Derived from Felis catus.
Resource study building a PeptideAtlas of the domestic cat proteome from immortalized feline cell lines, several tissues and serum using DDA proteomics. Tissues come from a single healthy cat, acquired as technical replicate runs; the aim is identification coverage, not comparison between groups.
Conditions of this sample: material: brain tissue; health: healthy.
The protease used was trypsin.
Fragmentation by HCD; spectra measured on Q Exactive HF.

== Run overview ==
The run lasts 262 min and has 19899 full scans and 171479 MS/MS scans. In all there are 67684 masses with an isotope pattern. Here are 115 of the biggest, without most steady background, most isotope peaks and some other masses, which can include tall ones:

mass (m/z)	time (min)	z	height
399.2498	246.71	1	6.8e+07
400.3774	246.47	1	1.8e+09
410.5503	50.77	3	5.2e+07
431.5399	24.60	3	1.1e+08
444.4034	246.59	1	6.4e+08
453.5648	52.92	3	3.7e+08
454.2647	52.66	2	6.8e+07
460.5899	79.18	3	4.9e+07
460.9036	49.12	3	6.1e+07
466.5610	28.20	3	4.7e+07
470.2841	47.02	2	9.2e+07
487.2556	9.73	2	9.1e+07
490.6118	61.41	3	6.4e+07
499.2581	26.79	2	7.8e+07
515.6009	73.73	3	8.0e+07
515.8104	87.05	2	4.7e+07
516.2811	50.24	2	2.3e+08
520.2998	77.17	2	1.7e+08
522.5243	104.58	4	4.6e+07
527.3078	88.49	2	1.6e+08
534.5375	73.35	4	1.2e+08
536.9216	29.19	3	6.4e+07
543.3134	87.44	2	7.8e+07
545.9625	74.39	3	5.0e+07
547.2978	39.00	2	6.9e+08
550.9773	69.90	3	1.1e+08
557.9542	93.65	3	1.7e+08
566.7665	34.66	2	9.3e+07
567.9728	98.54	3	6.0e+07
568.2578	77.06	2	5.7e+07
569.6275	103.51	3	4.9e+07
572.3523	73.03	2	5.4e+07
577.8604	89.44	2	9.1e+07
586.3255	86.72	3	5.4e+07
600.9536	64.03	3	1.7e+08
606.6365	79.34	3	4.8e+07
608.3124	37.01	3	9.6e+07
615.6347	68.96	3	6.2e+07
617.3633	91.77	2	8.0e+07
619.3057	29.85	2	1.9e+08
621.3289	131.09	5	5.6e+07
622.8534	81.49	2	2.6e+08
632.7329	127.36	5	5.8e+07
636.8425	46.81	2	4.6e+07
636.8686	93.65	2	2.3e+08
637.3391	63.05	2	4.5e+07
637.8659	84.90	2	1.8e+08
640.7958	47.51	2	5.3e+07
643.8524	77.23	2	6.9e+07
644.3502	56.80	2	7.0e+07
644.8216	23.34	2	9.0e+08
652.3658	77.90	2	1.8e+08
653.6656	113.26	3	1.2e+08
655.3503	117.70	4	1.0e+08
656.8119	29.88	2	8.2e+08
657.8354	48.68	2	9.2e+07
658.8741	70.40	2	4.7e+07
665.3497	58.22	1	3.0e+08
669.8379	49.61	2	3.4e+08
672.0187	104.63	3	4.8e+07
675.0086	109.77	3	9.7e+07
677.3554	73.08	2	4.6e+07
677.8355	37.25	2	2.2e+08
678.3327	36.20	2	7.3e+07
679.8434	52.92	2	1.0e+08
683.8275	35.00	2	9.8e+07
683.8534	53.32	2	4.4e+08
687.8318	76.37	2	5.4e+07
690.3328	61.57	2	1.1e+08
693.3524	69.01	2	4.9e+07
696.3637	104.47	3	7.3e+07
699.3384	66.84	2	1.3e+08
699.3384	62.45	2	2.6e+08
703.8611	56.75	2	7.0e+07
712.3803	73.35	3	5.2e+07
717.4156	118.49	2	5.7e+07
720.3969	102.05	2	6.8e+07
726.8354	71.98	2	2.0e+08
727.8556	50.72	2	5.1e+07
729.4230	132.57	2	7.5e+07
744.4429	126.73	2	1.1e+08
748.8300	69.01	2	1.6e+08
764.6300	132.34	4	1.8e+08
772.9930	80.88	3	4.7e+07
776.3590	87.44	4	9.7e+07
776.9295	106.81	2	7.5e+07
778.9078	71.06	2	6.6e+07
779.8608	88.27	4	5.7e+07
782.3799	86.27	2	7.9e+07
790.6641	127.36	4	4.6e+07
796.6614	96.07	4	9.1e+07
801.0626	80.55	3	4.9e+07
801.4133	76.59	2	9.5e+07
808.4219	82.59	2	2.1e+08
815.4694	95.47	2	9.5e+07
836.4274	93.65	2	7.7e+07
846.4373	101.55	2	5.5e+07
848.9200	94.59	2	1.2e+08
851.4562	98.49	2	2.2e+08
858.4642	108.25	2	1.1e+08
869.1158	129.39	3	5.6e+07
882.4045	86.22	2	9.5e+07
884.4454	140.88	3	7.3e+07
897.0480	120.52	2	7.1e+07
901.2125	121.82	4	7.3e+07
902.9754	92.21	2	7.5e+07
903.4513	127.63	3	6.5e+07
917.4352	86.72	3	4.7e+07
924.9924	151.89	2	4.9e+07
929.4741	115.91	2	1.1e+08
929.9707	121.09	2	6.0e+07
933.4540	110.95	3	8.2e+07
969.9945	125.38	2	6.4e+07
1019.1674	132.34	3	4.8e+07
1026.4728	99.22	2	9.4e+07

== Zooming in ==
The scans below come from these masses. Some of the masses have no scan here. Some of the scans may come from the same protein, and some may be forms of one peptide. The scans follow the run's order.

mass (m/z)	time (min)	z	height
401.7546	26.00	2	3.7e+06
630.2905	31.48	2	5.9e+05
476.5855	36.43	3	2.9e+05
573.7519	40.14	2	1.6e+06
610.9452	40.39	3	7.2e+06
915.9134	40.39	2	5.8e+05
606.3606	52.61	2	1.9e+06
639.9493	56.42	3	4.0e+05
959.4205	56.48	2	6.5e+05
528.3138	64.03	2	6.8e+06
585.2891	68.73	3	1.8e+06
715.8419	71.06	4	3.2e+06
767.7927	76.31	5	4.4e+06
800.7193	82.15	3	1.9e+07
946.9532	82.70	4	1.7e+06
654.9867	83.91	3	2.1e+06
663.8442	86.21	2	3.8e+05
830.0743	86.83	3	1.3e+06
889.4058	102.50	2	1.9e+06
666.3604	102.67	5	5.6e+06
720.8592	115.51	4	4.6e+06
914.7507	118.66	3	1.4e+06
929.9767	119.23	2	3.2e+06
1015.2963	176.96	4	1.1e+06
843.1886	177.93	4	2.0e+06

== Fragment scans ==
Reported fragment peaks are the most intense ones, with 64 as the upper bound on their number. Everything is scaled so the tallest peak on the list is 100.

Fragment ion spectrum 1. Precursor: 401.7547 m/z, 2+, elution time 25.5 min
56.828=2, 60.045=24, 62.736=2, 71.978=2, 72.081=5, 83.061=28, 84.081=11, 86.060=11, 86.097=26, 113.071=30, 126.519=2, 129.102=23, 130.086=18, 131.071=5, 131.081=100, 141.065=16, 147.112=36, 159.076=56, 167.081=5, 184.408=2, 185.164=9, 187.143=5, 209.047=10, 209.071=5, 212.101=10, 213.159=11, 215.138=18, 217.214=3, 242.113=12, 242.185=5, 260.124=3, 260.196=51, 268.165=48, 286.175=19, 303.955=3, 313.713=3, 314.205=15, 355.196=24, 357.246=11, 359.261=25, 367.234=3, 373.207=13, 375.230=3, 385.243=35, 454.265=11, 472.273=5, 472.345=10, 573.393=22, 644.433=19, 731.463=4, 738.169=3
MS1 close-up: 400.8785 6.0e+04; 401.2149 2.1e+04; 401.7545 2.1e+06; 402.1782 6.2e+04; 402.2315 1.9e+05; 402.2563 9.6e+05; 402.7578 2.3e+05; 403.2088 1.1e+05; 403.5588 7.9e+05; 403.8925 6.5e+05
Call: ASATLVIK (0.99)
Assignments:
56.828=2 unknown, 60.045=24 Imm-S, 62.736=2 unknown, 71.978=2 unknown, 72.081=5 Imm-V, 83.061=28 unknown, 84.081=11 Imm-K-NH3, 86.060=11 unknown, 86.097=26 Imm-L/I, 113.071=30 unknown, 126.519=2 unknown, 129.102=23 y1-H2O+, 130.086=18 y1-NH3+, 131.071=5 unknown, 131.081=100 a2+, 141.065=16 b2-H2O+, 147.112=36 y1+, 159.076=56 b2+, 167.081=5 unknown, 184.408=2 unknown, 185.164=9 int(LV-CO), 187.143=5 int(TL-CO), 209.047=10 unknown, 209.071=5 unknown, 212.101=10 b3-H2O+, 213.159=11 int(LV), 215.138=18 int(TL), 217.214=3 unknown, 242.113=12 int(SAT-H2O), 242.185=5 y2-H2O+, 260.124=3 int(SAT), 260.196=51 y2+, 268.165=48 int(ATL-H2O), 286.175=19 int(ATL), 303.955=3 unknown, 313.713=3 y6-H2O++, 314.205=15 y6-NH3++, 355.196=24 unknown, 357.246=11 unknown, 359.261=25 y3+, 367.234=3 unknown, 373.207=13 int(SATL), 375.230=3 unknown, 385.243=35 int(ATLV), 454.265=11 unknown, 472.273=5 unknown, 472.345=10 y4+, 573.393=22 y5+, 644.433=19 y6+, 731.463=4 y7+, 738.169=3 unknown

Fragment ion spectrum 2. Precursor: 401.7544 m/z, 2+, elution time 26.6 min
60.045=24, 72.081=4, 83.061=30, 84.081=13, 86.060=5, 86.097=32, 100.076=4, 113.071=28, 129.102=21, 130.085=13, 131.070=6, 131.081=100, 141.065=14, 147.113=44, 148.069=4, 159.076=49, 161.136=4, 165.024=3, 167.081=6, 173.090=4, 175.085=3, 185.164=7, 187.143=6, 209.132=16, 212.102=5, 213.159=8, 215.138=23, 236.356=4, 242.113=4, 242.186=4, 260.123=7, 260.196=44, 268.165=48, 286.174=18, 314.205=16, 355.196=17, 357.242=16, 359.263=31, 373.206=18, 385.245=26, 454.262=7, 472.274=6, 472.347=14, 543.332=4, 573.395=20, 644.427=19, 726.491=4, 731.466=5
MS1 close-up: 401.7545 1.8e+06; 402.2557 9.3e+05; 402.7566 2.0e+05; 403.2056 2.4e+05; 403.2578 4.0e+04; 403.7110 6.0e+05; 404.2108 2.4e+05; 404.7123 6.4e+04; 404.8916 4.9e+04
The same precursor as scan 1. The peaks in common include scan 1's b2+, y1+, y2+, y3+, y4+, y5+, y6+ and y7+.
Call: ASATLVIK (0.99)
Assignments:
60.045=24 Imm-S, 72.081=4 Imm-V, 83.061=30 unknown, 84.081=13 Imm-K-NH3, 86.060=5 unknown, 86.097=32 Imm-L/I, 100.076=4 unknown, 113.071=28 unknown, 129.102=21 y1-H2O+, 130.085=13 y1-NH3+, 131.070=6 unknown, 131.081=100 a2+, 141.065=14 b2-H2O+, 147.113=44 y1+, 148.069=4 unknown, 159.076=49 b2+, 161.136=4 unknown, 165.024=3 unknown, 167.081=6 unknown, 173.090=4 int(AT), 175.085=3 unknown, 185.164=7 int(LV-CO), 187.143=6 int(TL-CO), 209.132=16 unknown, 212.102=5 b3-H2O+, 213.159=8 int(LV), 215.138=23 int(TL), 236.356=4 unknown, 242.113=4 int(SAT-H2O), 242.186=4 y2-H2O+, 260.123=7 int(SAT), 260.196=44 y2+, 268.165=48 int(ATL-H2O), 286.174=18 int(ATL), 314.205=16 y6-NH3++, 355.196=17 unknown, 357.242=16 unknown, 359.263=31 y3+, 373.206=18 int(SATL), 385.245=26 int(ATLV), 454.262=7 unknown, 472.274=6 unknown, 472.347=14 y4+, 543.332=4 unknown, 573.395=20 y5+, 644.427=19 y6+, 726.491=4 unknown, 731.466=5 y7+

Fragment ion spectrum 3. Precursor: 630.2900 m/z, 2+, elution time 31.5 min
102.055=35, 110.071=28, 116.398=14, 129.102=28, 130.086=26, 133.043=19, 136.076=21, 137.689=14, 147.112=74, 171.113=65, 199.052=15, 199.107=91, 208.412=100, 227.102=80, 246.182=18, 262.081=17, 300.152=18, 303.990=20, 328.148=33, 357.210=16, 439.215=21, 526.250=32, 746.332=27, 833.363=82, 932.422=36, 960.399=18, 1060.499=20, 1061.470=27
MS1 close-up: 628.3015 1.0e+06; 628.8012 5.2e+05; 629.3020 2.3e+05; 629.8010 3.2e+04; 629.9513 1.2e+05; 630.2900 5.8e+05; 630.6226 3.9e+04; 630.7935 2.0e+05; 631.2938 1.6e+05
Call: TPEVSGYSYEK (0.99)
Assignments:
102.055=35 Imm-E, 110.071=28 unknown, 116.398=14 unknown, 129.102=28 y1-H2O+, 130.086=26 y1-NH3+, 133.043=19 unknown, 136.076=21 Imm-Y, 137.689=14 unknown, 147.112=74 y1+, 171.113=65 a2+, 199.052=15 unknown, 199.107=91 b2+, 208.412=100 unknown, 227.102=80 int(PE), 246.182=18 unknown, 262.081=17 unknown, 300.152=18 a3+, 303.990=20 unknown, 328.148=33 b3+, 357.210=16 unknown, 439.215=21 y3+, 526.250=32 y4+, 746.332=27 y6+, 833.363=82 y7+, 932.422=36 y8+, 960.399=18 unknown, 1060.499=20 unknown, 1061.470=27 y9+

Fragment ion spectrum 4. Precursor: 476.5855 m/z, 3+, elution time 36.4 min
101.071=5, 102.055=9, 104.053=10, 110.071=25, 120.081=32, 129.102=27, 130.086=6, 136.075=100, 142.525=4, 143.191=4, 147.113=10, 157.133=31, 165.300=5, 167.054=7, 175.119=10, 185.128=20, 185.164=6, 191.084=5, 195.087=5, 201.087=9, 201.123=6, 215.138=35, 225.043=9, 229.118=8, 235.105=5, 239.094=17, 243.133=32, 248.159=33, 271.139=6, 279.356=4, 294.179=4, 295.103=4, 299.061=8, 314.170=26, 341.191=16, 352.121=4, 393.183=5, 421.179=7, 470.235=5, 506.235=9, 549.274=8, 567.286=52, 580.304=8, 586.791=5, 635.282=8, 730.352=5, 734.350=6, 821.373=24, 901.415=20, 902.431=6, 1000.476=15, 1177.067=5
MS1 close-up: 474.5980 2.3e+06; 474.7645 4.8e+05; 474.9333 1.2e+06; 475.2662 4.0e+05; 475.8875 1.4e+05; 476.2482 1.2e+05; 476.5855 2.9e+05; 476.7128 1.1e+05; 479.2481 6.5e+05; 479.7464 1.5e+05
Call: IEAIVGNYPEGHK as its M+1 isotope (0.99)
Assignments:
101.071=5 unknown, 102.055=9 Imm-E, 104.053=10 unknown, 110.071=25 Imm-H, 120.081=32 unknown, 129.102=27 y1-H2O+, 130.086=6 y1-NH3+, 136.075=100 Imm-Y, 142.525=4 unknown, 143.191=4 unknown, 147.113=10 y1+, 157.133=31 int(AI-CO), 165.300=5 unknown, 167.054=7 unknown, 175.119=10 unknown, 185.128=20 int(AI), 185.164=6 unknown, 191.084=5 unknown, 195.087=5 int(GH), 201.087=9 int(EA), 201.123=6 unknown, 215.138=35 a2+, 225.043=9 unknown, 229.118=8 unknown, 235.105=5 unknown, 239.094=17 unknown, 243.133=32 b2+, 248.159=33 unknown, 271.139=6 int(VGN), 279.356=4 unknown, 294.179=4 unknown, 295.103=4 unknown, 299.061=8 unknown, 314.170=26 b3+, 341.191=16 y3+, 352.121=4 unknown, 393.183=5 unknown, 421.179=7 int(PEGH), 470.235=5 y4+, 506.235=9 unknown, 549.274=8 y5-H2O+, 567.286=52 y5+, 580.304=8 unknown, 586.791=5 unknown, 635.282=8 unknown, 730.352=5 y6+, 734.350=6 unknown, 821.373=24 unknown, 901.415=20 y8+, 902.431=6 unknown, 1000.476=15 y9+, 1177.067=5 unknown

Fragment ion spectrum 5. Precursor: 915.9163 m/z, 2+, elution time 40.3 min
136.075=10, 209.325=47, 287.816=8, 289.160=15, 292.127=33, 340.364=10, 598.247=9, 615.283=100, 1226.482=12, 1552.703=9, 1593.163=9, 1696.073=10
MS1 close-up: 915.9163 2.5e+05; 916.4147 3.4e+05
Call: YQLSIHETEDPNDNR (0.90)
Assignments:
136.075=10 Imm-Y, 209.325=47 unknown, 287.816=8 unknown, 289.160=15 y2+, 292.127=33 b2+, 340.364=10 unknown, 598.247=9 y5-NH3+, 615.283=100 y5+, 1226.482=12 y10+, 1552.703=9 unknown, 1593.163=9 unknown, 1696.073=10 unknown

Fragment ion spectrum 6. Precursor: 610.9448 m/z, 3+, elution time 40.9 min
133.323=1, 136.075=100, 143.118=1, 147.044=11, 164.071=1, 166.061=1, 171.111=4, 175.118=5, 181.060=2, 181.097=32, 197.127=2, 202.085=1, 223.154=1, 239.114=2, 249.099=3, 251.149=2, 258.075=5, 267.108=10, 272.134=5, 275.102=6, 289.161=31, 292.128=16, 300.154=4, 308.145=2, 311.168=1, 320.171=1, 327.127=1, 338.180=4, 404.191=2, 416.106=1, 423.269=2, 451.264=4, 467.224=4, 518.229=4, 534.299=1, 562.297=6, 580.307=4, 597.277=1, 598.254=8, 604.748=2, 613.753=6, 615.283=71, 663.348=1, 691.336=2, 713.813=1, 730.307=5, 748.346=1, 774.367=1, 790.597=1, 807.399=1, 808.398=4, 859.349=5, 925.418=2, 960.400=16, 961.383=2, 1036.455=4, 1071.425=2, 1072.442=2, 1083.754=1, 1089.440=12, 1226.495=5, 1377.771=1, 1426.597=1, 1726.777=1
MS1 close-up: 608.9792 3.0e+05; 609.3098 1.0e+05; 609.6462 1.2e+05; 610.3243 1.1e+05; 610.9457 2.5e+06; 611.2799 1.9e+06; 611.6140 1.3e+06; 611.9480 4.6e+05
The same neutral mass as scan 5, in a different charge state. The peaks in common include that scan's b2+, y2+, y5+ and y10+.
Call: YQLSIHETEDPNDNR (0.99)
Assignments:
133.323=1 unknown, 136.075=100 Imm-Y, 143.118=1 unknown, 147.044=11 unknown, 164.071=1 unknown, 166.061=1 unknown, 171.111=4 unknown, 175.118=5 y1+, 181.060=2 unknown, 181.097=32 unknown, 197.127=2 unknown, 202.085=1 unknown, 223.154=1 int(IH-CO), 239.114=2 int(HE-CO), 249.099=3 int(HE-H2O), 251.149=2 int(IH), 258.075=5 unknown, 267.108=10 int(HE), 272.134=5 y2-NH3+, 275.102=6 b2-NH3+, 289.161=31 y2+, 292.128=16 b2+, 300.154=4 unknown, 308.145=2 y5++, 311.168=1 unknown, 320.171=1 int(SIH-H2O), 327.127=1 int(DPN), 338.180=4 int(SIH), 404.191=2 y3+, 416.106=1 unknown, 423.269=2 unknown, 451.264=4 int(LSIH), 467.224=4 int(SIHE), 518.229=4 y4+, 534.299=1 unknown, 562.297=6 unknown, 580.307=4 unknown, 597.277=1 y5-H2O+, 598.254=8 y5-NH3+, 604.748=2 y10-H2O++, 613.753=6 y10++, 615.283=71 y5+, 663.348=1 unknown, 691.336=2 unknown, 713.813=1 y12++, 730.307=5 y6+, 748.346=1 unknown, 774.367=1 unknown, 790.597=1 unknown, 807.399=1 unknown, 808.398=4 unknown, 859.349=5 y7+, 925.418=2 unknown, 960.400=16 y8+, 961.383=2 unknown, 1036.455=4 unknown, 1071.425=2 y9-H2O+, 1072.442=2 unknown, 1083.754=1 unknown, 1089.440=12 y9+, 1226.495=5 y10+, 1377.771=1 unknown, 1426.597=1 y12+, 1726.777=1 unknown

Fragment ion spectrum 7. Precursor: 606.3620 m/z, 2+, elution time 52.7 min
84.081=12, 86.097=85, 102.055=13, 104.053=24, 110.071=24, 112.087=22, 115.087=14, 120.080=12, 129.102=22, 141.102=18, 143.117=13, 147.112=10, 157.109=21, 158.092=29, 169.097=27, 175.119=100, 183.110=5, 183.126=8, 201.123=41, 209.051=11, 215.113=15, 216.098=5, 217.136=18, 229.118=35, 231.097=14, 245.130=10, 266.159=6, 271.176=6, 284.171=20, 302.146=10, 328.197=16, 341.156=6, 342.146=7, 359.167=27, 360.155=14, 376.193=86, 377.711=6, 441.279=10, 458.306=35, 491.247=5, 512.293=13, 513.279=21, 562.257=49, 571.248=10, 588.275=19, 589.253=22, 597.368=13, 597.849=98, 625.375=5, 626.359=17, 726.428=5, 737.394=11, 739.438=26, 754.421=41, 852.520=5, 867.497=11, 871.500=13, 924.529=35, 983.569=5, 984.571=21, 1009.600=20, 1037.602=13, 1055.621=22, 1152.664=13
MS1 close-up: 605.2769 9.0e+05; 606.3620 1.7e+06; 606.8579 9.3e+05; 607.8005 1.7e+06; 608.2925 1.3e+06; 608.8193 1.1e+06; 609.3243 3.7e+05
Call: RAIGNIELGIR (0.99)
Assignments:
84.081=12 unknown, 86.097=85 Imm-L/I, 102.055=13 Imm-E, 104.053=24 unknown, 110.071=24 unknown, 112.087=22 Imm-R-NH3, 115.087=14 unknown, 120.080=12 unknown, 129.102=22 unknown, 141.102=18 unknown, 143.117=13 unknown, 147.112=10 unknown, 157.109=21 y1-H2O+, 158.092=29 y1-NH3+, 169.097=27 unknown, 175.119=100 y1+, 183.110=5 unknown, 183.126=8 unknown, 201.123=41 unknown, 209.051=11 unknown, 215.113=15 unknown, 216.098=5 unknown, 217.136=18 unknown, 229.118=35 unknown, 231.097=14 unknown, 245.130=10 unknown, 266.159=6 unknown, 271.176=6 y2-NH3+, 284.171=20 unknown, 302.146=10 unknown, 328.197=16 y3-NH3+, 341.156=6 unknown, 342.146=7 unknown, 359.167=27 unknown, 360.155=14 unknown, 376.193=86 unknown, 377.711=6 b7++, 441.279=10 y4-NH3+, 458.306=35 y4+, 491.247=5 unknown, 512.293=13 b5+, 513.279=21 unknown, 562.257=49 unknown, 571.248=10 unknown, 588.275=19 unknown, 589.253=22 unknown, 597.368=13 prec-H2O++, 597.849=98 prec-NH3++, 625.375=5 b6+, 626.359=17 unknown, 726.428=5 a7+, 737.394=11 b7-NH3+, 739.438=26 unknown, 754.421=41 b7+, 852.520=5 unknown, 867.497=11 b8+, 871.500=13 y8+, 924.529=35 b9+, 983.569=5 unknown, 984.571=21 y9+, 1009.600=20 unknown, 1037.602=13 b10+, 1055.621=22 y10+, 1152.664=13 unknown
Apparently also in the isolation window: EVMILITGAHK/2 at m/z 606.35, with y1+ 147.112, b2+ 229.118, y2+ 284.171, b3+ 360.155, y5+ 513.279, y6+ 626.359, y9+ 983.569

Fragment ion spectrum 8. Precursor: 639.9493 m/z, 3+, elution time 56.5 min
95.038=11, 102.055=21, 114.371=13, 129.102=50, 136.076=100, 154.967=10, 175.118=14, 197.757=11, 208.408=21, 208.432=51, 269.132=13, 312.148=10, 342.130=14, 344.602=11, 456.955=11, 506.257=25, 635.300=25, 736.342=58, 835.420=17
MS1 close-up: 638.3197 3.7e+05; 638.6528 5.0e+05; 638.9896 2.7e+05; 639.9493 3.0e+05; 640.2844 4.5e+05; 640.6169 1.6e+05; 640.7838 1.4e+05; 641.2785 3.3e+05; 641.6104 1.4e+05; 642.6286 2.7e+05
Call: TPEDGGYAYEVTEETTR (0.90)
Assignments:
95.038=11 unknown, 102.055=21 Imm-E, 114.371=13 unknown, 129.102=50 unknown, 136.076=100 Imm-Y, 154.967=10 unknown, 175.118=14 y1+, 197.757=11 unknown, 208.408=21 unknown, 208.432=51 unknown, 269.132=13 unknown, 312.148=10 unknown, 342.130=14 int(PED), 344.602=11 unknown, 456.955=11 unknown, 506.257=25 y4+, 635.300=25 y5+, 736.342=58 y6+, 835.420=17 y7+

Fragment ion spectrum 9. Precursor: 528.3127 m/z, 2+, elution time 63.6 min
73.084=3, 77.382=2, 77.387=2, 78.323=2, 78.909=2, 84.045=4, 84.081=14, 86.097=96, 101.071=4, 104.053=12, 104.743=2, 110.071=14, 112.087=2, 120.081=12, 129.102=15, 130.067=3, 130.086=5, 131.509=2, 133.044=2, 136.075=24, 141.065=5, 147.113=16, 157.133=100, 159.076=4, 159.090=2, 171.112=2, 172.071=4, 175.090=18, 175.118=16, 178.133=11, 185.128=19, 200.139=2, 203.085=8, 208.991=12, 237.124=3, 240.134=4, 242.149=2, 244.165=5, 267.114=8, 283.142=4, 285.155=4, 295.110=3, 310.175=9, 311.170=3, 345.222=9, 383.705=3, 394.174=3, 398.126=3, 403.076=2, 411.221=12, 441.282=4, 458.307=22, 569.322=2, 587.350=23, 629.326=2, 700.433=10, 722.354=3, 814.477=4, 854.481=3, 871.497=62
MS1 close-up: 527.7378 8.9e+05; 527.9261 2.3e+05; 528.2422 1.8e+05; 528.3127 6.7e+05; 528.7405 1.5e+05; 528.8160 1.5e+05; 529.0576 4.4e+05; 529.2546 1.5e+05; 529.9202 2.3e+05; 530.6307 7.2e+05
Compared with scan 7, the neutral mass is about 156.10 Da lighter. The peaks in common include scan 7's y1+, y4+ and y8+.
Call: AIGNIELGIR (0.99)
Assignments:
73.084=3 unknown, 77.382=2 unknown, 77.387=2 unknown, 78.323=2 unknown, 78.909=2 unknown, 84.045=4 Imm-E-H2O, 84.081=14 unknown, 86.097=96 Imm-L/I, 101.071=4 unknown, 104.053=12 unknown, 104.743=2 unknown, 110.071=14 unknown, 112.087=2 Imm-R-NH3, 120.081=12 unknown, 129.102=15 unknown, 130.067=3 unknown, 130.086=5 unknown, 131.509=2 unknown, 133.044=2 unknown, 136.075=24 unknown, 141.065=5 unknown, 147.113=16 unknown, 157.133=100 a2+, 159.076=4 unknown, 159.090=2 unknown, 171.112=2 int(IG), 172.071=4 int(GN), 175.090=18 unknown, 175.118=16 y1+, 178.133=11 unknown, 185.128=19 b2+, 200.139=2 unknown, 203.085=8 unknown, 208.991=12 unknown, 237.124=3 unknown, 240.134=4 unknown, 242.149=2 b3+, 244.165=5 unknown, 267.114=8 unknown, 283.142=4 unknown, 285.155=4 int(IGN), 295.110=3 unknown, 310.175=9 unknown, 311.170=3 unknown, 345.222=9 y3+, 383.705=3 unknown, 394.174=3 unknown, 398.126=3 unknown, 403.076=2 unknown, 411.221=12 unknown, 441.282=4 y4-NH3+, 458.307=22 y4+, 569.322=2 unknown, 587.350=23 y5+, 629.326=2 unknown, 700.433=10 y6+, 722.354=3 unknown, 814.477=4 y7+, 854.481=3 unknown, 871.497=62 y8+

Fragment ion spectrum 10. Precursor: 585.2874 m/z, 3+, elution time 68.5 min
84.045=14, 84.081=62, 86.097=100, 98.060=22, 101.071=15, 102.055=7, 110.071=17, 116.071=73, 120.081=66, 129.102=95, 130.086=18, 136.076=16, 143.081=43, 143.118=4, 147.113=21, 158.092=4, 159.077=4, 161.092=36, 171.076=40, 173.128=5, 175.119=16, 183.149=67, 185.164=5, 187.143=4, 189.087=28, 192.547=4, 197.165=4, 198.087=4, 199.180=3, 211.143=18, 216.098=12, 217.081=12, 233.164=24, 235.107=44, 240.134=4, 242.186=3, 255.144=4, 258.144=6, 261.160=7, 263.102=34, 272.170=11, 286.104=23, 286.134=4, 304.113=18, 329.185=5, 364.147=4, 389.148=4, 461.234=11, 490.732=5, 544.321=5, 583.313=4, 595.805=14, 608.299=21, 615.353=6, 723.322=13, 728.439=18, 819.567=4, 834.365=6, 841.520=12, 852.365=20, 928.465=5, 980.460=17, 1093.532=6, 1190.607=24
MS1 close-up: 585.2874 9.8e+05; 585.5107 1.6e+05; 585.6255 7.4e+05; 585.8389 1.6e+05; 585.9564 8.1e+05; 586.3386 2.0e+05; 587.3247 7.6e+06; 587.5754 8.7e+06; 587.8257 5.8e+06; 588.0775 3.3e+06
Call: STDFIPIKEDFGQEK (0.99)
Assignments:
84.045=14 Imm-E-H2O, 84.081=62 Imm-K-NH3, 86.097=100 Imm-L/I, 98.060=22 unknown, 101.071=15 Imm-Q, 102.055=7 Imm-E, 110.071=17 unknown, 116.071=73 unknown, 120.081=66 Imm-F, 129.102=95 y1-H2O+, 130.086=18 y1-NH3+, 136.076=16 unknown, 143.081=43 unknown, 143.118=4 unknown, 147.113=21 y1+, 158.092=4 unknown, 159.077=4 unknown, 161.092=36 a2+, 171.076=40 b2-H2O+, 173.128=5 unknown, 175.119=16 unknown, 183.149=67 int(IP-CO), 185.164=5 unknown, 187.143=4 unknown, 189.087=28 b2+, 192.547=4 unknown, 197.165=4 unknown, 198.087=4 unknown, 199.180=3 unknown, 211.143=18 int(IP), 216.098=12 unknown, 217.081=12 int(TD), 233.164=24 int(FI-CO), 235.107=44 int(DF-CO), 240.134=4 unknown, 242.186=3 int(IK), 255.144=4 unknown, 258.144=6 y2-H2O+, 261.160=7 int(FI), 263.102=34 int(DF), 272.170=11 unknown, 286.104=23 b3-H2O+, 286.134=4 unknown, 304.113=18 b3+, 329.185=5 unknown, 364.147=4 int(TDF), 389.148=4 unknown, 461.234=11 y4+, 490.732=5 y8++, 544.321=5 unknown, 583.313=4 unknown, 595.805=14 y10++, 608.299=21 y5+, 615.353=6 unknown, 723.322=13 y6+, 728.439=18 unknown, 819.567=4 unknown, 834.365=6 y7-H2O+, 841.520=12 unknown, 852.365=20 y7+, 928.465=5 unknown, 980.460=17 y8+, 1093.532=6 y9+, 1190.607=24 y10+

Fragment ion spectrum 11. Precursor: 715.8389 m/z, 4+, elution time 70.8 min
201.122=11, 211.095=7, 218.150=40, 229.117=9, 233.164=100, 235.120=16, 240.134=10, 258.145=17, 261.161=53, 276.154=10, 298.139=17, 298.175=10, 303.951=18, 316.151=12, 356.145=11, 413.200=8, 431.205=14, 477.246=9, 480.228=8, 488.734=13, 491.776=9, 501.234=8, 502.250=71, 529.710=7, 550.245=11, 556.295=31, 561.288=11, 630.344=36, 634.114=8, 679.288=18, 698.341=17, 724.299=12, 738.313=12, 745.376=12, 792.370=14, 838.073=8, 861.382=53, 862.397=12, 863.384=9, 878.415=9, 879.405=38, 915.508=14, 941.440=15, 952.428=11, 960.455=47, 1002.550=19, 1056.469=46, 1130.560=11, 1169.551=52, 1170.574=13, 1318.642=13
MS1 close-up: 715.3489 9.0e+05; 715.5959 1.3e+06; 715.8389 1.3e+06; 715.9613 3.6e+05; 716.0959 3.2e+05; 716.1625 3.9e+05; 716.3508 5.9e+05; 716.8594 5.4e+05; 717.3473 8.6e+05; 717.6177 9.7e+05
Call: QGFPHEISPISDMTSTGLSQDKPEEK as its M+2 isotope (0.70) / Q[+0.9840]GFPHEISPISDMTSTGLSQDKPEEK as its M+1 isotope (0.20)
Assignments for the first candidate:
201.122=11 unknown, 211.095=7 unknown, 218.150=40 unknown, 229.117=9 unknown, 233.164=100 unknown, 235.120=16 unknown, 240.134=10 unknown, 258.145=17 y2-H2O+, 261.161=53 unknown, 276.154=10 y2+, 298.139=17 int(ISD-H2O), 298.175=10 int(ISP), 303.951=18 unknown, 316.151=12 int(ISD), 356.145=11 int(PEE), 413.200=8 int(PISD), 431.205=14 unknown, 477.246=9 int(PHEI), 480.228=8 unknown, 488.734=13 unknown, 491.776=9 unknown, 501.234=8 unknown, 502.250=71 y4+, 529.710=7 unknown, 550.245=11 b5-NH3+, 556.295=31 unknown, 561.288=11 unknown, 630.344=36 y5+, 634.114=8 unknown, 679.288=18 unknown, 698.341=17 unknown, 724.299=12 unknown, 738.313=12 unknown, 745.376=12 y6+, 792.370=14 b7-NH3+, 838.073=8 unknown, 861.382=53 unknown, 862.397=12 unknown, 863.384=9 unknown, 878.415=9 b8-H2O+, 879.405=38 b8-NH3+, 915.508=14 unknown, 941.440=15 b18-NH3++, 952.428=11 unknown, 960.455=47 y8+, 1002.550=19 unknown, 1056.469=46 unknown, 1130.560=11 y10+, 1169.551=52 unknown, 1170.574=13 unknown, 1318.642=13 y12+

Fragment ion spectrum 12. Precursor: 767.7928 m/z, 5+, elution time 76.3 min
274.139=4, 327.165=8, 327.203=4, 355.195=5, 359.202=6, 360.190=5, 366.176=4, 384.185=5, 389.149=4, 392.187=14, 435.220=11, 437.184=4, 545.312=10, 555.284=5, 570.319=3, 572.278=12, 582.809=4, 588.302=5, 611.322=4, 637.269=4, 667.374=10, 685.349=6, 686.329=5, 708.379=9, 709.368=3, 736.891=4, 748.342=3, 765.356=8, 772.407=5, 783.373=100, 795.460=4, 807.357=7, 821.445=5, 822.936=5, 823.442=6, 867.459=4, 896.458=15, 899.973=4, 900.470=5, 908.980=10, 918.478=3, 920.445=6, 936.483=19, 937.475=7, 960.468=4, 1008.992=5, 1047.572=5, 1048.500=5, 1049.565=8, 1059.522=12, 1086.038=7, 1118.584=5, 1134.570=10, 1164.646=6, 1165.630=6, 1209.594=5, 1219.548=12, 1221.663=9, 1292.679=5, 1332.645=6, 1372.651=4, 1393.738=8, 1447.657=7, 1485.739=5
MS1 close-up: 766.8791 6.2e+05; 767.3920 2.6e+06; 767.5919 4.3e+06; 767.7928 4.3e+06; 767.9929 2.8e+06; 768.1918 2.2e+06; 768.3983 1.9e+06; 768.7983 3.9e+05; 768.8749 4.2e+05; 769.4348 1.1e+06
Call: TATAGPGNTKPSKPSAVPPGPPVYLDLC[+57.0215]YIPNHSNSK as its M+2 isotope (0.85)
Assignments:
274.139=4 b3+, 327.165=8 b4-H2O+, 327.203=4 int(TKP), 355.195=5 int(PSAV), 359.202=6 unknown, 360.190=5 int(PVY), 366.176=4 unknown, 384.185=5 b5-H2O+, 389.149=4 int(DLC[+57.0215]), 392.187=14 y7++, 435.220=11 y4+, 437.184=4 int(LC[+57.0215]Y), 545.312=10 int(PPGPPV), 555.284=5 unknown, 570.319=3 unknown, 572.278=12 y5+, 582.809=4 unknown, 588.302=5 int(PVYLD), 611.322=4 int(PGPPVY), 637.269=4 int(PNHSNS), 667.374=10 unknown, 685.349=6 unknown, 686.329=5 y6+, 708.379=9 unknown, 709.368=3 unknown, 736.891=4 unknown, 748.342=3 unknown, 765.356=8 y7-H2O+, 772.407=5 unknown, 783.373=100 y7+, 795.460=4 unknown, 807.357=7 unknown, 821.445=5 unknown, 822.936=5 b18-H2O++, 823.442=6 b18-NH3++, 867.459=4 unknown, 896.458=15 y8+, 899.973=4 b20-H2O++, 900.470=5 b20-NH3++, 908.980=10 b20++, 918.478=3 unknown, 920.445=6 unknown, 936.483=19 unknown, 937.475=7 unknown, 960.468=4 y16++, 1008.992=5 y17++, 1047.572=5 unknown, 1048.500=5 unknown, 1049.565=8 unknown, 1059.522=12 y9+, 1086.038=7 y19++, 1118.584=5 unknown, 1134.570=10 y20++, 1164.646=6 unknown, 1165.630=6 unknown, 1209.594=5 unknown, 1219.548=12 y10+, 1221.663=9 unknown, 1292.679=5 unknown, 1332.645=6 y11+, 1372.651=4 unknown, 1393.738=8 unknown, 1447.657=7 y12+, 1485.739=5 unknown

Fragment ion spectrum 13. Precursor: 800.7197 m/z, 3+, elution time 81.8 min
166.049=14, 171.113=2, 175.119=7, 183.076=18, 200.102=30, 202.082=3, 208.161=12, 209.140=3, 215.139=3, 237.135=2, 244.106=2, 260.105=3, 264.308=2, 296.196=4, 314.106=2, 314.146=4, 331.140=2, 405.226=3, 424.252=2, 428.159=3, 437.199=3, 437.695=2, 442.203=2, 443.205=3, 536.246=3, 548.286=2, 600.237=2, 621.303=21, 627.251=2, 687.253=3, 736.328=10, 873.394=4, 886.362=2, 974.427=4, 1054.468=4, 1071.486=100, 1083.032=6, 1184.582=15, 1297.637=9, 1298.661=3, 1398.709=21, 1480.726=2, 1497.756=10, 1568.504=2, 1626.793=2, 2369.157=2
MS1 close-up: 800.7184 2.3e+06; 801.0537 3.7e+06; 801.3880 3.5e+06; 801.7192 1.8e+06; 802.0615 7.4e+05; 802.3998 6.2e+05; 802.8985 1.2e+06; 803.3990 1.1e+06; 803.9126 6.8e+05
Call: AQWGSNMQVTLIPTHDSEVMR (0.99)
Assignments:
166.049=14 unknown, 171.113=2 unknown, 175.119=7 y1+, 183.076=18 b2-NH3+, 200.102=30 b2+, 202.082=3 int(SN), 208.161=12 unknown, 209.140=3 unknown, 215.139=3 int(TL), 237.135=2 unknown, 244.106=2 int(WG), 260.105=3 int(MQ), 264.308=2 unknown, 296.196=4 unknown, 314.106=2 unknown, 314.146=4 unknown, 331.140=2 int(WGS), 405.226=3 y3+, 424.252=2 unknown, 428.159=3 unknown, 437.199=3 y7++, 437.695=2 unknown, 442.203=2 unknown, 443.205=3 b4+, 536.246=3 y9++, 548.286=2 unknown, 600.237=2 unknown, 621.303=21 y5+, 627.251=2 b6-NH3+, 687.253=3 unknown, 736.328=10 y6+, 873.394=4 y7+, 886.362=2 b8-NH3+, 974.427=4 y8+, 1054.468=4 y9-NH3+, 1071.486=100 y9+, 1083.032=6 unknown, 1184.582=15 y10+, 1297.637=9 y11+, 1298.661=3 unknown, 1398.709=21 y12+, 1480.726=2 y13-NH3+, 1497.756=10 y13+, 1568.504=2 unknown, 1626.793=2 unknown, 2369.157=2 unknown

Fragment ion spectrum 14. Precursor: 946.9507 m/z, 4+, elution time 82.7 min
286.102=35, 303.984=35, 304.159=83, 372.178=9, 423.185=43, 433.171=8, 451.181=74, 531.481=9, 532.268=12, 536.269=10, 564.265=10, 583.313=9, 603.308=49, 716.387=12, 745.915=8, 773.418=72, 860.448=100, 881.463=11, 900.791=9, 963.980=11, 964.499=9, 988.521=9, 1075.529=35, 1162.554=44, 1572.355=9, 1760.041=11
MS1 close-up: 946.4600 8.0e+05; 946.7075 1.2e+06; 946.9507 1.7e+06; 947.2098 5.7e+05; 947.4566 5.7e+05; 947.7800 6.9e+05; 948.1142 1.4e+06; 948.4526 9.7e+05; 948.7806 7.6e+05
Call: STDFIPIKEDFGQEKKPDDVEAMSSQSGLALDER as its M+2 isotope (0.70) / STDFIPIKEDFGQ[+0.9840]EKKPDDVEAMSSQSGLALDER as its M+1 isotope (0.20)
Assignments for the first candidate:
286.102=35 b3-H2O+, 303.984=35 unknown, 304.159=83 y2+, 372.178=9 unknown, 423.185=43 a4+, 433.171=8 b4-H2O+, 451.181=74 b4+, 531.481=9 unknown, 532.268=12 y4+, 536.269=10 a5+, 564.265=10 b5+, 583.313=9 unknown, 603.308=49 y5+, 716.387=12 y6+, 745.915=8 unknown, 773.418=72 y7+, 860.448=100 y8+, 881.463=11 unknown, 900.791=9 unknown, 963.980=11 unknown, 964.499=9 unknown, 988.521=9 y9+, 1075.529=35 y10+, 1162.554=44 y11+, 1572.355=9 unknown, 1760.041=11 unknown

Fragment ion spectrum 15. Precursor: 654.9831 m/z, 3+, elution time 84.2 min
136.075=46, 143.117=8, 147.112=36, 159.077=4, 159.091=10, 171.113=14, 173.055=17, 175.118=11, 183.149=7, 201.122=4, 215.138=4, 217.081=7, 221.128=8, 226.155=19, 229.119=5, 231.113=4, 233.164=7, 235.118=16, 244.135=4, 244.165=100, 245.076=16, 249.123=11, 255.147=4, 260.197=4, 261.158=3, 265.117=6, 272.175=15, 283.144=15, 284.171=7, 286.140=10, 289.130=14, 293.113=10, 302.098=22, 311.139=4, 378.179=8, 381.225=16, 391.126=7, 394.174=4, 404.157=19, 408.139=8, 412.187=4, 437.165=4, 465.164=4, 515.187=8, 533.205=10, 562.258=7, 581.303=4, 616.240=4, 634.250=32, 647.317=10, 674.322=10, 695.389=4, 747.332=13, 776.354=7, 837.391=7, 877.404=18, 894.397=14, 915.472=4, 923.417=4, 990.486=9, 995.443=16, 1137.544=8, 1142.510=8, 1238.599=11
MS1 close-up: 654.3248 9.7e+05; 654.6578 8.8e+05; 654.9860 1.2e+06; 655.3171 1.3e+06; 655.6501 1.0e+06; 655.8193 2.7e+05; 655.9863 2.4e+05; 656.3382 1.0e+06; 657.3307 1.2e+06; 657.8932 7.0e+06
Call: IGDEYFTFITEC[+57.0215]KDPK (0.99)
Assignments:
136.075=46 Imm-Y, 143.117=8 a2+, 147.112=36 y1+, 159.077=4 unknown, 159.091=10 unknown, 171.113=14 b2+, 173.055=17 unknown, 175.118=11 unknown, 183.149=7 unknown, 201.122=4 unknown, 215.138=4 unknown, 217.081=7 unknown, 221.128=8 unknown, 226.155=19 y2-H2O+, 229.119=5 unknown, 231.113=4 unknown, 233.164=7 unknown, 235.118=16 unknown, 244.135=4 unknown, 244.165=100 y2+, 245.076=16 unknown, 249.123=11 unknown, 255.147=4 unknown, 260.197=4 unknown, 261.158=3 unknown, 265.117=6 unknown, 272.175=15 unknown, 283.144=15 unknown, 284.171=7 unknown, 286.140=10 b3+, 289.130=14 unknown, 293.113=10 unknown, 302.098=22 int(GDE), 311.139=4 unknown, 378.179=8 unknown, 381.225=16 unknown, 391.126=7 int(TEC[+57.0215]), 394.174=4 int(YFT-H2O), 404.157=19 int(C[+57.0215]KD), 408.139=8 int(DEY), 412.187=4 int(YFT), 437.165=4 unknown, 465.164=4 unknown, 515.187=8 unknown, 533.205=10 unknown, 562.258=7 unknown, 581.303=4 unknown, 616.240=4 unknown, 634.250=32 unknown, 647.317=10 y5+, 674.322=10 unknown, 695.389=4 unknown, 747.332=13 unknown, 776.354=7 y6+, 837.391=7 unknown, 877.404=18 y7+, 894.397=14 unknown, 915.472=4 unknown, 923.417=4 unknown, 990.486=9 y8+, 995.443=16 unknown, 1137.544=8 y9+, 1142.510=8 unknown, 1238.599=11 y10+

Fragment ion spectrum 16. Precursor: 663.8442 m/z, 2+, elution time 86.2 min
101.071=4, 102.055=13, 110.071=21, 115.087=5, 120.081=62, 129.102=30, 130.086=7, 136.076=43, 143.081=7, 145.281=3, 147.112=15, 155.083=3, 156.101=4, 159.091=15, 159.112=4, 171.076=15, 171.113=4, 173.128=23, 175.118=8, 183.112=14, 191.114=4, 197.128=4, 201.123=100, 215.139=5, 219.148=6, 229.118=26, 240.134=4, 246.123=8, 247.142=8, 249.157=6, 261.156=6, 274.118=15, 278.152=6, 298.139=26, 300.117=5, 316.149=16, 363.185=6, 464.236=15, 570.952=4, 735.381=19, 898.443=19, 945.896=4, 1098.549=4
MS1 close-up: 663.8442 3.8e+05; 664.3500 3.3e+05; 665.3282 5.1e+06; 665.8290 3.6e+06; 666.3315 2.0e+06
Call: DISLYASLTSEK (0.99)
Assignments:
101.071=4 unknown, 102.055=13 Imm-E, 110.071=21 unknown, 115.087=5 unknown, 120.081=62 unknown, 129.102=30 y1-H2O+, 130.086=7 y1-NH3+, 136.076=43 Imm-Y, 143.081=7 unknown, 145.281=3 unknown, 147.112=15 y1+, 155.083=3 unknown, 156.101=4 unknown, 159.091=15 unknown, 159.112=4 unknown, 171.076=15 unknown, 171.113=4 unknown, 173.128=23 unknown, 175.118=8 unknown, 183.112=14 unknown, 191.114=4 unknown, 197.128=4 int(LT-H2O), 201.123=100 a2+, 215.139=5 int(LT), 219.148=6 unknown, 229.118=26 b2+, 240.134=4 unknown, 246.123=8 unknown, 247.142=8 unknown, 249.157=6 unknown, 261.156=6 unknown, 274.118=15 unknown, 278.152=6 unknown, 298.139=26 b3-H2O+, 300.117=5 unknown, 316.149=16 b3+, 363.185=6 y3+, 464.236=15 y4+, 570.952=4 unknown, 735.381=19 y7+, 898.443=19 y8+, 945.896=4 unknown, 1098.549=4 y10+

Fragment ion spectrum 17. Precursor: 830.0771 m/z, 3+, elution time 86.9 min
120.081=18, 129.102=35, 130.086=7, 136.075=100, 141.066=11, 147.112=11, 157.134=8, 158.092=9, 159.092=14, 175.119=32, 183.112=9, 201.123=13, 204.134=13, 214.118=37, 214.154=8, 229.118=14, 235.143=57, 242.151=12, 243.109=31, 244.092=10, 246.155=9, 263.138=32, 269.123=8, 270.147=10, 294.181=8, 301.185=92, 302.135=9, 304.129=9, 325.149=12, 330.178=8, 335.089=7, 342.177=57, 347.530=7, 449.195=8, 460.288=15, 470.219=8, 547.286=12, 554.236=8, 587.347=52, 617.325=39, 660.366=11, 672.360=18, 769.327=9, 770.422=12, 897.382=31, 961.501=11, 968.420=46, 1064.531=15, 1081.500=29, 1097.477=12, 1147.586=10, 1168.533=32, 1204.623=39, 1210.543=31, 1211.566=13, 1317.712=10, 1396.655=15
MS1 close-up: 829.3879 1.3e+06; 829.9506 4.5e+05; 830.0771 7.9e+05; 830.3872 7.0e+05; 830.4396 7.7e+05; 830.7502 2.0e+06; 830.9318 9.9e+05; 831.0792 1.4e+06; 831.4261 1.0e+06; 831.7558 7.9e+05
Call: [-17.0265]-QGTFHSQQALEYGTQLVGGTTPGK (0.90)
Assignments:
120.081=18 Imm-F, 129.102=35 y1-H2O+, 130.086=7 y1-NH3+, 136.075=100 Imm-Y, 141.066=11 a2+, 147.112=11 y1+, 157.134=8 unknown, 158.092=9 unknown, 159.092=14 unknown, 175.119=32 unknown, 183.112=9 unknown, 201.123=13 unknown, 204.134=13 y2+, 214.118=37 int(VGG), 214.154=8 unknown, 229.118=14 unknown, 235.143=57 unknown, 242.151=12 unknown, 243.109=31 unknown, 244.092=10 unknown, 246.155=9 unknown, 263.138=32 unknown, 269.123=8 unknown, 270.147=10 unknown, 294.181=8 unknown, 301.185=92 y3+, 302.135=9 unknown, 304.129=9 unknown, 325.149=12 unknown, 330.178=8 unknown, 335.089=7 unknown, 342.177=57 unknown, 347.530=7 unknown, 449.195=8 b8++, 460.288=15 unknown, 470.219=8 unknown, 547.286=12 unknown, 554.236=8 b5+, 587.347=52 unknown, 617.325=39 y7+, 660.366=11 unknown, 672.360=18 unknown, 769.327=9 b7+, 770.422=12 unknown, 897.382=31 b8+, 961.501=11 unknown, 968.420=46 b9+, 1064.531=15 unknown, 1081.500=29 b10+, 1097.477=12 unknown, 1147.586=10 unknown, 1168.533=32 unknown, 1204.623=39 unknown, 1210.543=31 b11+, 1211.566=13 unknown, 1317.712=10 unknown, 1396.655=15 unknown

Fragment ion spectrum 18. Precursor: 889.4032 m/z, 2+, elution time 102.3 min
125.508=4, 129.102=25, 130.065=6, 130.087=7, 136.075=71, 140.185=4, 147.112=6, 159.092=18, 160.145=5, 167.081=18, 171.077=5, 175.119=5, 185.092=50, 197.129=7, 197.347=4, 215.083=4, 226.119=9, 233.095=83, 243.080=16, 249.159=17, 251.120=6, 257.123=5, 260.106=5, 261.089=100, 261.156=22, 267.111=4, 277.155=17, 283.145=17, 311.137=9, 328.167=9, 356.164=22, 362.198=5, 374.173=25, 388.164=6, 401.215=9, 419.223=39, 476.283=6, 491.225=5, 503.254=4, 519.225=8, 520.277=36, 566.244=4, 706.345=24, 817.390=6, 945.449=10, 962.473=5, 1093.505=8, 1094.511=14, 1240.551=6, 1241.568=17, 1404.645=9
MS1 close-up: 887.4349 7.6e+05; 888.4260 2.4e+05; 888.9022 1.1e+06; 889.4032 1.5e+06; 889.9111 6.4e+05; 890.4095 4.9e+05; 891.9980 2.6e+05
Call: EMLYFMQQWTGTNK as its M+1 isotope (0.75)
Assignments:
125.508=4 unknown, 129.102=25 y1-H2O+, 130.065=6 unknown, 130.087=7 y1-NH3+, 136.075=71 Imm-Y, 140.185=4 unknown, 147.112=6 y1+, 159.092=18 Imm-W, 160.145=5 unknown, 167.081=18 unknown, 171.077=5 unknown, 175.119=5 unknown, 185.092=50 unknown, 197.129=7 unknown, 197.347=4 unknown, 215.083=4 unknown, 226.119=9 unknown, 233.095=83 a2+, 243.080=16 b2-H2O+, 249.159=17 int(LY-CO), 251.120=6 unknown, 257.123=5 int(QQ), 260.106=5 int(MQ), 261.089=100 b2+, 261.156=22 y2+, 267.111=4 unknown, 277.155=17 int(LY), 283.145=17 int(YF-CO), 311.137=9 int(YF), 328.167=9 unknown, 356.164=22 b3-H2O+, 362.198=5 y3+, 374.173=25 b3+, 388.164=6 int(MQQ), 401.215=9 y4-H2O+, 419.223=39 y4+, 476.283=6 unknown, 491.225=5 unknown, 503.254=4 unknown, 519.225=8 b4-H2O+, 520.277=36 y5+, 566.244=4 unknown, 706.345=24 y6+, 817.390=6 y7-NH3+, 945.449=10 y8-NH3+, 962.473=5 y8+, 1093.505=8 y9+, 1094.511=14 y9+ isotope, 1240.551=6 unknown, 1241.568=17 unknown, 1404.645=9 unknown

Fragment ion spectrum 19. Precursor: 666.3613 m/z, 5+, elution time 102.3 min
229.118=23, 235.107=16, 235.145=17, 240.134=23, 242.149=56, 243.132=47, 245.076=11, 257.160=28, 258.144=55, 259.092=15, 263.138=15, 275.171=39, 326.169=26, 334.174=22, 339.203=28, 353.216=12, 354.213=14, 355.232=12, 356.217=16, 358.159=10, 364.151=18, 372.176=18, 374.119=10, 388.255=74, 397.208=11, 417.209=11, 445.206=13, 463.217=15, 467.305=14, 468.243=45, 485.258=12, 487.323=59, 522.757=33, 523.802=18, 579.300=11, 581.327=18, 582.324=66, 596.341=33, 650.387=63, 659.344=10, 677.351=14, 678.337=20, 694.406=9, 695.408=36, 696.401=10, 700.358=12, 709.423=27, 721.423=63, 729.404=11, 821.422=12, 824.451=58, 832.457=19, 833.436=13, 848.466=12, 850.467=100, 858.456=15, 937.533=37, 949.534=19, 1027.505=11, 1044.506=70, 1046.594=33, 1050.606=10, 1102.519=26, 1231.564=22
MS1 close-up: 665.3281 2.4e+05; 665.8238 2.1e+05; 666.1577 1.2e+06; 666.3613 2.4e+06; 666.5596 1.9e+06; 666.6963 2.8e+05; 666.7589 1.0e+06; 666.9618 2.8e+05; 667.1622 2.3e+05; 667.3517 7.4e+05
Call: DIKPQLELIEDEEKLKETEPVEAYVLQK as its M+1 isotope (0.99)
Assignments:
229.118=23 b2+, 235.107=16 int(AY), 235.145=17 int(YV-CO), 240.134=23 unknown, 242.149=56 int(QL), 243.132=47 int(LE), 245.076=11 int(ED), 257.160=28 y2-H2O+, 258.144=55 y2-NH3+, 259.092=15 int(EE), 263.138=15 int(YV), 275.171=39 y2+, 326.169=26 int(EPV), 334.174=22 int(AYV), 339.203=28 b3-H2O+, 353.216=12 unknown, 354.213=14 int(KPQ), 355.232=12 unknown, 356.217=16 int(LEL), 358.159=10 int(IED), 364.151=18 int(EAY), 372.176=18 unknown, 374.119=10 int(EDE), 388.255=74 y3+, 397.208=11 int(PVEA), 417.209=11 unknown, 445.206=13 unknown, 463.217=15 int(VEAY), 467.305=14 unknown, 468.243=45 int(PQLE), 485.258=12 int(ELIE), 487.323=59 y4+, 522.757=33 unknown, 523.802=18 y9++, 579.300=11 unknown, 581.327=18 b10-H2O++, 582.324=66 b5+, 596.341=33 unknown, 650.387=63 y5+, 659.344=10 int(PVEAYV), 677.351=14 unknown, 678.337=20 unknown, 694.406=9 unknown, 695.408=36 b6+, 696.401=10 unknown, 700.358=12 unknown, 709.423=27 unknown, 721.423=63 y6+, 729.404=11 unknown, 821.422=12 unknown, 824.451=58 b7+, 832.457=19 y7-H2O+, 833.436=13 y7-NH3+, 848.466=12 unknown, 850.467=100 y7+, 858.456=15 unknown, 937.533=37 b8+, 949.534=19 y8+, 1027.505=11 unknown, 1044.506=70 unknown, 1046.594=33 y9+, 1050.606=10 unknown, 1102.519=26 unknown, 1231.564=22 unknown

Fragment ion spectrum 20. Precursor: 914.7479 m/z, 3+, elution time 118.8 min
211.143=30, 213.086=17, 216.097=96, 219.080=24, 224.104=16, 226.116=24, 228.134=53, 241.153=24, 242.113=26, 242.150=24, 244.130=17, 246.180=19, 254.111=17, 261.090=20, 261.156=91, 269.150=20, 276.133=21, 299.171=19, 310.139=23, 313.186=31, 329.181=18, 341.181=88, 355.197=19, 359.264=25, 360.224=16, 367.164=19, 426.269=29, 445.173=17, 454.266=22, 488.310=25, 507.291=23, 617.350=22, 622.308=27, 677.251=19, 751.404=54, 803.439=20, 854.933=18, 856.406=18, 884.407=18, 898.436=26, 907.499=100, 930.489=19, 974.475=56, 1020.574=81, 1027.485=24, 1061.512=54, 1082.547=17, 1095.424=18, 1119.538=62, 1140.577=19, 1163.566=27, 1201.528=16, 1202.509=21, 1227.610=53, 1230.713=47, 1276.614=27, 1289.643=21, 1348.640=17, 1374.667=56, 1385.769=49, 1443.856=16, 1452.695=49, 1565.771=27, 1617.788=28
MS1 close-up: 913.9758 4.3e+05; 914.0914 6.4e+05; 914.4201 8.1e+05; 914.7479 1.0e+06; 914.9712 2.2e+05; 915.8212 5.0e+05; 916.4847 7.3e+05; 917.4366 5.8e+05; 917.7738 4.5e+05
Call: no confident match
Seems to contain ions of: LPSGVFSLEFQDFVNK/2 at m/z 913.97, with b2+ 211.143, y2+ 261.156, b4+ 355.197, y3+ 360.224, b5+ 454.266, y4+ 507.291, b9+ 930.489

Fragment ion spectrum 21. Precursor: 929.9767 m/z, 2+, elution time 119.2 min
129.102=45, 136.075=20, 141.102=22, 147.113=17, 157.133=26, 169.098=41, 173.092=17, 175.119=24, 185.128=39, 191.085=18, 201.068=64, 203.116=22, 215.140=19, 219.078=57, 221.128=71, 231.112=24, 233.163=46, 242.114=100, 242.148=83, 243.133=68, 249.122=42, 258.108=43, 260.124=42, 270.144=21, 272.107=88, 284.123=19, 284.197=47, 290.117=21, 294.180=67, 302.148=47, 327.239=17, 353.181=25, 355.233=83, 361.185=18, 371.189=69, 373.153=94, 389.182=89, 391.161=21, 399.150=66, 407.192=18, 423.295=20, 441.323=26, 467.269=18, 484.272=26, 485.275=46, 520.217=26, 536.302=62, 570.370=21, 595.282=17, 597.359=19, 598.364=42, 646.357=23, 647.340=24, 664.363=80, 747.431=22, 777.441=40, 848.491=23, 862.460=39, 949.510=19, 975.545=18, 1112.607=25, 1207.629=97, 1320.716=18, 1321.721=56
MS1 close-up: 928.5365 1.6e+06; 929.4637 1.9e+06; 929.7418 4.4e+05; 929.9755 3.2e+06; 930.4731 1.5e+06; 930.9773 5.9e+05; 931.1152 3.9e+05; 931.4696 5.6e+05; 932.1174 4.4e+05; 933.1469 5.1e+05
Call: unidentified

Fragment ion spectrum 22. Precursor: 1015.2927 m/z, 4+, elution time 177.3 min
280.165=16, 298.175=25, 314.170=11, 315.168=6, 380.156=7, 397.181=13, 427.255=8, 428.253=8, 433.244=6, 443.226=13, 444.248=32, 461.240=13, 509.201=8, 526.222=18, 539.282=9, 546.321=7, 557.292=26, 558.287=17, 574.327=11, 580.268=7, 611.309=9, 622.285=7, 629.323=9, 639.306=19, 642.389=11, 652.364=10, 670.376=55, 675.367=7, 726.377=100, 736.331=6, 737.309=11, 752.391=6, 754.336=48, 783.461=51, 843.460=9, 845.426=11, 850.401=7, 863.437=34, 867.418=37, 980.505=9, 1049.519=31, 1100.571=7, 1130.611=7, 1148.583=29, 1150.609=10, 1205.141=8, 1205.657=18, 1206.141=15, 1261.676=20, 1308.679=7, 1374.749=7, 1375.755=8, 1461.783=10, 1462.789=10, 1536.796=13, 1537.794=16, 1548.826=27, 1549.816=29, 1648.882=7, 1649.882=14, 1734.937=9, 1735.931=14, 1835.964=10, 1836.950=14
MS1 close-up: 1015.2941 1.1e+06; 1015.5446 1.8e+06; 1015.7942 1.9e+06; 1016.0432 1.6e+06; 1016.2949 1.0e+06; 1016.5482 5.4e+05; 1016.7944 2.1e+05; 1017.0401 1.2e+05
Call: DKAELILPNGQEIDIPISYLTSVSSLIVWHPANPAEK (0.99)
Assignments:
280.165=16 int(PIS-H2O), 298.175=25 int(PIS), 314.170=11 int(AEL), 315.168=6 b3+, 380.156=7 unknown, 397.181=13 int(PNGQ), 427.255=8 int(AELI), 428.253=8 unknown, 433.244=6 unknown, 443.226=13 unknown, 444.248=32 y4+, 461.240=13 int(PISY), 509.201=8 unknown, 526.222=18 int(PNGQE), 539.282=9 b5-H2O+, 546.321=7 unknown, 557.292=26 b5+, 558.287=17 y5+, 574.327=11 int(PISYL), 580.268=7 unknown, 611.309=9 y6-H2O+, 622.285=7 unknown, 629.323=9 y6+, 639.306=19 int(PNGQEI), 642.389=11 unknown, 652.364=10 b6-H2O+, 670.376=55 b6+, 675.367=7 int(PISYLT), 726.377=100 y7+, 736.331=6 unknown, 737.309=11 unknown, 752.391=6 unknown, 754.336=48 unknown, 783.461=51 b7+, 843.460=9 unknown, 845.426=11 y8-H2O+, 850.401=7 unknown, 863.437=34 y8+, 867.418=37 unknown, 980.505=9 unknown, 1049.519=31 y9+, 1100.571=7 unknown, 1130.611=7 unknown, 1148.583=29 y10+, 1150.609=10 unknown, 1205.141=8 y22++, 1205.657=18 b33+++, 1206.141=15 b22++, 1261.676=20 y11+, 1308.679=7 b12+, 1374.749=7 y12+, 1375.755=8 y25++, 1461.783=10 y13+, 1462.789=10 y13+ isotope, 1536.796=13 b14+, 1537.794=16 b14+ isotope, 1548.826=27 y14+, 1549.816=29 y14+ isotope, 1648.882=7 unknown, 1649.882=14 b15+, 1734.937=9 y16+, 1735.931=14 y16+ isotope, 1835.964=10 y17+, 1836.950=14 unknown

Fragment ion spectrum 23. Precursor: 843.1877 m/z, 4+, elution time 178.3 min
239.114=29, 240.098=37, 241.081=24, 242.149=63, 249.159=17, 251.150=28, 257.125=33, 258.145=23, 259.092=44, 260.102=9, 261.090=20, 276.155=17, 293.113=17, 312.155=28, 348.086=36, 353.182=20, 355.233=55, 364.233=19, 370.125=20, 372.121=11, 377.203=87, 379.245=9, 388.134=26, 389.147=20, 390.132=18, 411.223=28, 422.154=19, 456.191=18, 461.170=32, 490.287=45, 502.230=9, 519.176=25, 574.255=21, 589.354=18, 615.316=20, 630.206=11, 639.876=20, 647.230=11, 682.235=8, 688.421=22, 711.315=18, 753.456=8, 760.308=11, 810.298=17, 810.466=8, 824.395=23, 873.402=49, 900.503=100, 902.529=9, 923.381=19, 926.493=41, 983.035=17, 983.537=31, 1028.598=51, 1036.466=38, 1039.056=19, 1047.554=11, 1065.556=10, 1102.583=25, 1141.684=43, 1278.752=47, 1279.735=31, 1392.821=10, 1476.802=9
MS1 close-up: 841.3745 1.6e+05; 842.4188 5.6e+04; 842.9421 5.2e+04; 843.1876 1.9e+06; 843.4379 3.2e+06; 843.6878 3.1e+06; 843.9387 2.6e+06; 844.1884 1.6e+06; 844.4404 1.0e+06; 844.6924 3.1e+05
Call: ILQMEEEYIQQLCEDIIHLKPDVVITEK (0.99)
Assignments:
239.114=29 unknown, 240.098=37 unknown, 241.081=24 int(EE-H2O), 242.149=63 int(LQ), 249.159=17 unknown, 251.150=28 int(IH), 257.125=33 int(QQ), 258.145=23 y2-H2O+, 259.092=44 int(EE), 260.102=9 unknown, 261.090=20 int(ME), 276.155=17 y2+, 293.113=17 int(EY), 312.155=28 int(PDV), 348.086=36 int(CED), 353.182=20 unknown, 355.233=55 b3+, 364.233=19 int(IIH), 370.125=20 int(EEE-H2O), 372.121=11 int(MEE-H2O), 377.203=87 y3+, 379.245=9 int(HLK), 388.134=26 int(EEE), 389.147=20 int(QME), 390.132=18 int(MEE), 411.223=28 int(PDVV), 422.154=19 int(EEY), 456.191=18 unknown, 461.170=32 int(LCED), 490.287=45 y4+, 502.230=9 int(LQME), 519.176=25 int(MEEE), 574.255=21 unknown, 589.354=18 y5+, 615.316=20 b5+, 630.206=11 unknown, 639.876=20 y11++, 647.230=11 unknown, 682.235=8 unknown, 688.421=22 y6+, 711.315=18 unknown, 753.456=8 unknown, 760.308=11 unknown, 810.298=17 unknown, 810.466=8 y14++, 824.395=23 unknown, 873.402=49 b7+, 900.503=100 y8+, 902.529=9 unknown, 923.381=19 unknown, 926.493=41 y16++, 983.035=17 y17++, 983.537=31 y17++ isotope, 1028.598=51 y9+, 1036.466=38 b8+, 1039.056=19 unknown, 1047.554=11 unknown, 1065.556=10 unknown, 1102.583=25 y19-NH3++, 1141.684=43 y10+, 1278.752=47 y11+, 1279.735=31 unknown, 1392.821=10 unknown, 1476.802=9 unknown

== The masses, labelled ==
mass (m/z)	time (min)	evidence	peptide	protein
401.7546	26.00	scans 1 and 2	ASATLVIK	MAP1B
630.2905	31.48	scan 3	TPEVSGYSYEK	MAP1B
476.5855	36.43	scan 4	IEAIVGNYPEGHK as its M+1 isotope	NDUFV2
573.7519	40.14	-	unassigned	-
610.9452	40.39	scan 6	YQLSIHETEDPNDNR	Sodium/potassium-transporting ATPase subunit alpha (A0ABI7YVU7)
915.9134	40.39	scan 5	YQLSIHETEDPNDNR	Sodium/potassium-transporting ATPase subunit alpha (A0ABI7YVU7)
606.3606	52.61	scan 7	RAIGNIELGIR	MAP1B
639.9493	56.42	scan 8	TPEDGGYAYEVTEETTR	MAP1B
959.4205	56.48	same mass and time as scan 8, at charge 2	TPEDGGYAYEVTEETTR	MAP1B
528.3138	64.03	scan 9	AIGNIELGIR	MAP1B
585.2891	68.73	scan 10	STDFIPIKEDFGQEK	MAP1B
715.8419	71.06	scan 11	QGFPHEISPISDMTSTGLSQDKPEEK as its M+2 isotope (uncertain)	MAP1B
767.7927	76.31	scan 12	TATAGPGNTKPSKPSAVPPGPPVYLDLC[+57.0215]YIPNHSNSK as its M+2 isotope	MAP1B
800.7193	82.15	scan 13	AQWGSNMQVTLIPTHDSEVMR	MAP1B
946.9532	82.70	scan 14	STDFIPIKEDFGQEKKPDDVEAMSSQSGLALDER as its M+2 isotope (uncertain)	MAP1B
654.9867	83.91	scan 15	IGDEYFTFITEC[+57.0215]KDPK	CCT3
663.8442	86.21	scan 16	DISLYASLTSEK	MAP1B
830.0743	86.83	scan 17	[-17.0265]-QGTFHSQQALEYGTQLVGGTTPGK	SUCLG1
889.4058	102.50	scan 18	EMLYFMQQWTGTNK as its M+1 isotope (uncertain)	MAP1B, if the peptide is right
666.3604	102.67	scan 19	DIKPQLELIEDEEKLKETEPVEAYVLQK as its M+1 isotope	MAP1B
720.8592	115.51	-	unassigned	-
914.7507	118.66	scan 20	unassigned	-
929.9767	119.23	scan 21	unassigned	-
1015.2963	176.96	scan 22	DKAELILPNGQEIDIPISYLTSVSSLIVWHPANPAEK	MAP1B
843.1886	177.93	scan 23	ILQMEEEYIQQLCEDIIHLKPDVVITEK	CCT3

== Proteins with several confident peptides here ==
- Scans 1, 2, 3, 7, 8, 9, 10, 11, 12, 13, 14, 16, 19 and 22: 13 peptides of Microtubule associated protein 1B (MAP1B, A0ABI7Y8G7). These scans cover residues 54-64, 447-483, 853-880, 1235-1242, 1438-1497, 1760-1771, 1934-1950, 1968-1978, 2337-2373 and 2413-2433 of its 2471 residues. Scan 18 may belong here too.
- Scans 15 and 23: 2 peptides of T-complex protein 1 subunit gamma (CCT3, A0ABI7XF76). These scans cover residues 267-294 and 355-370 of its 545 residues.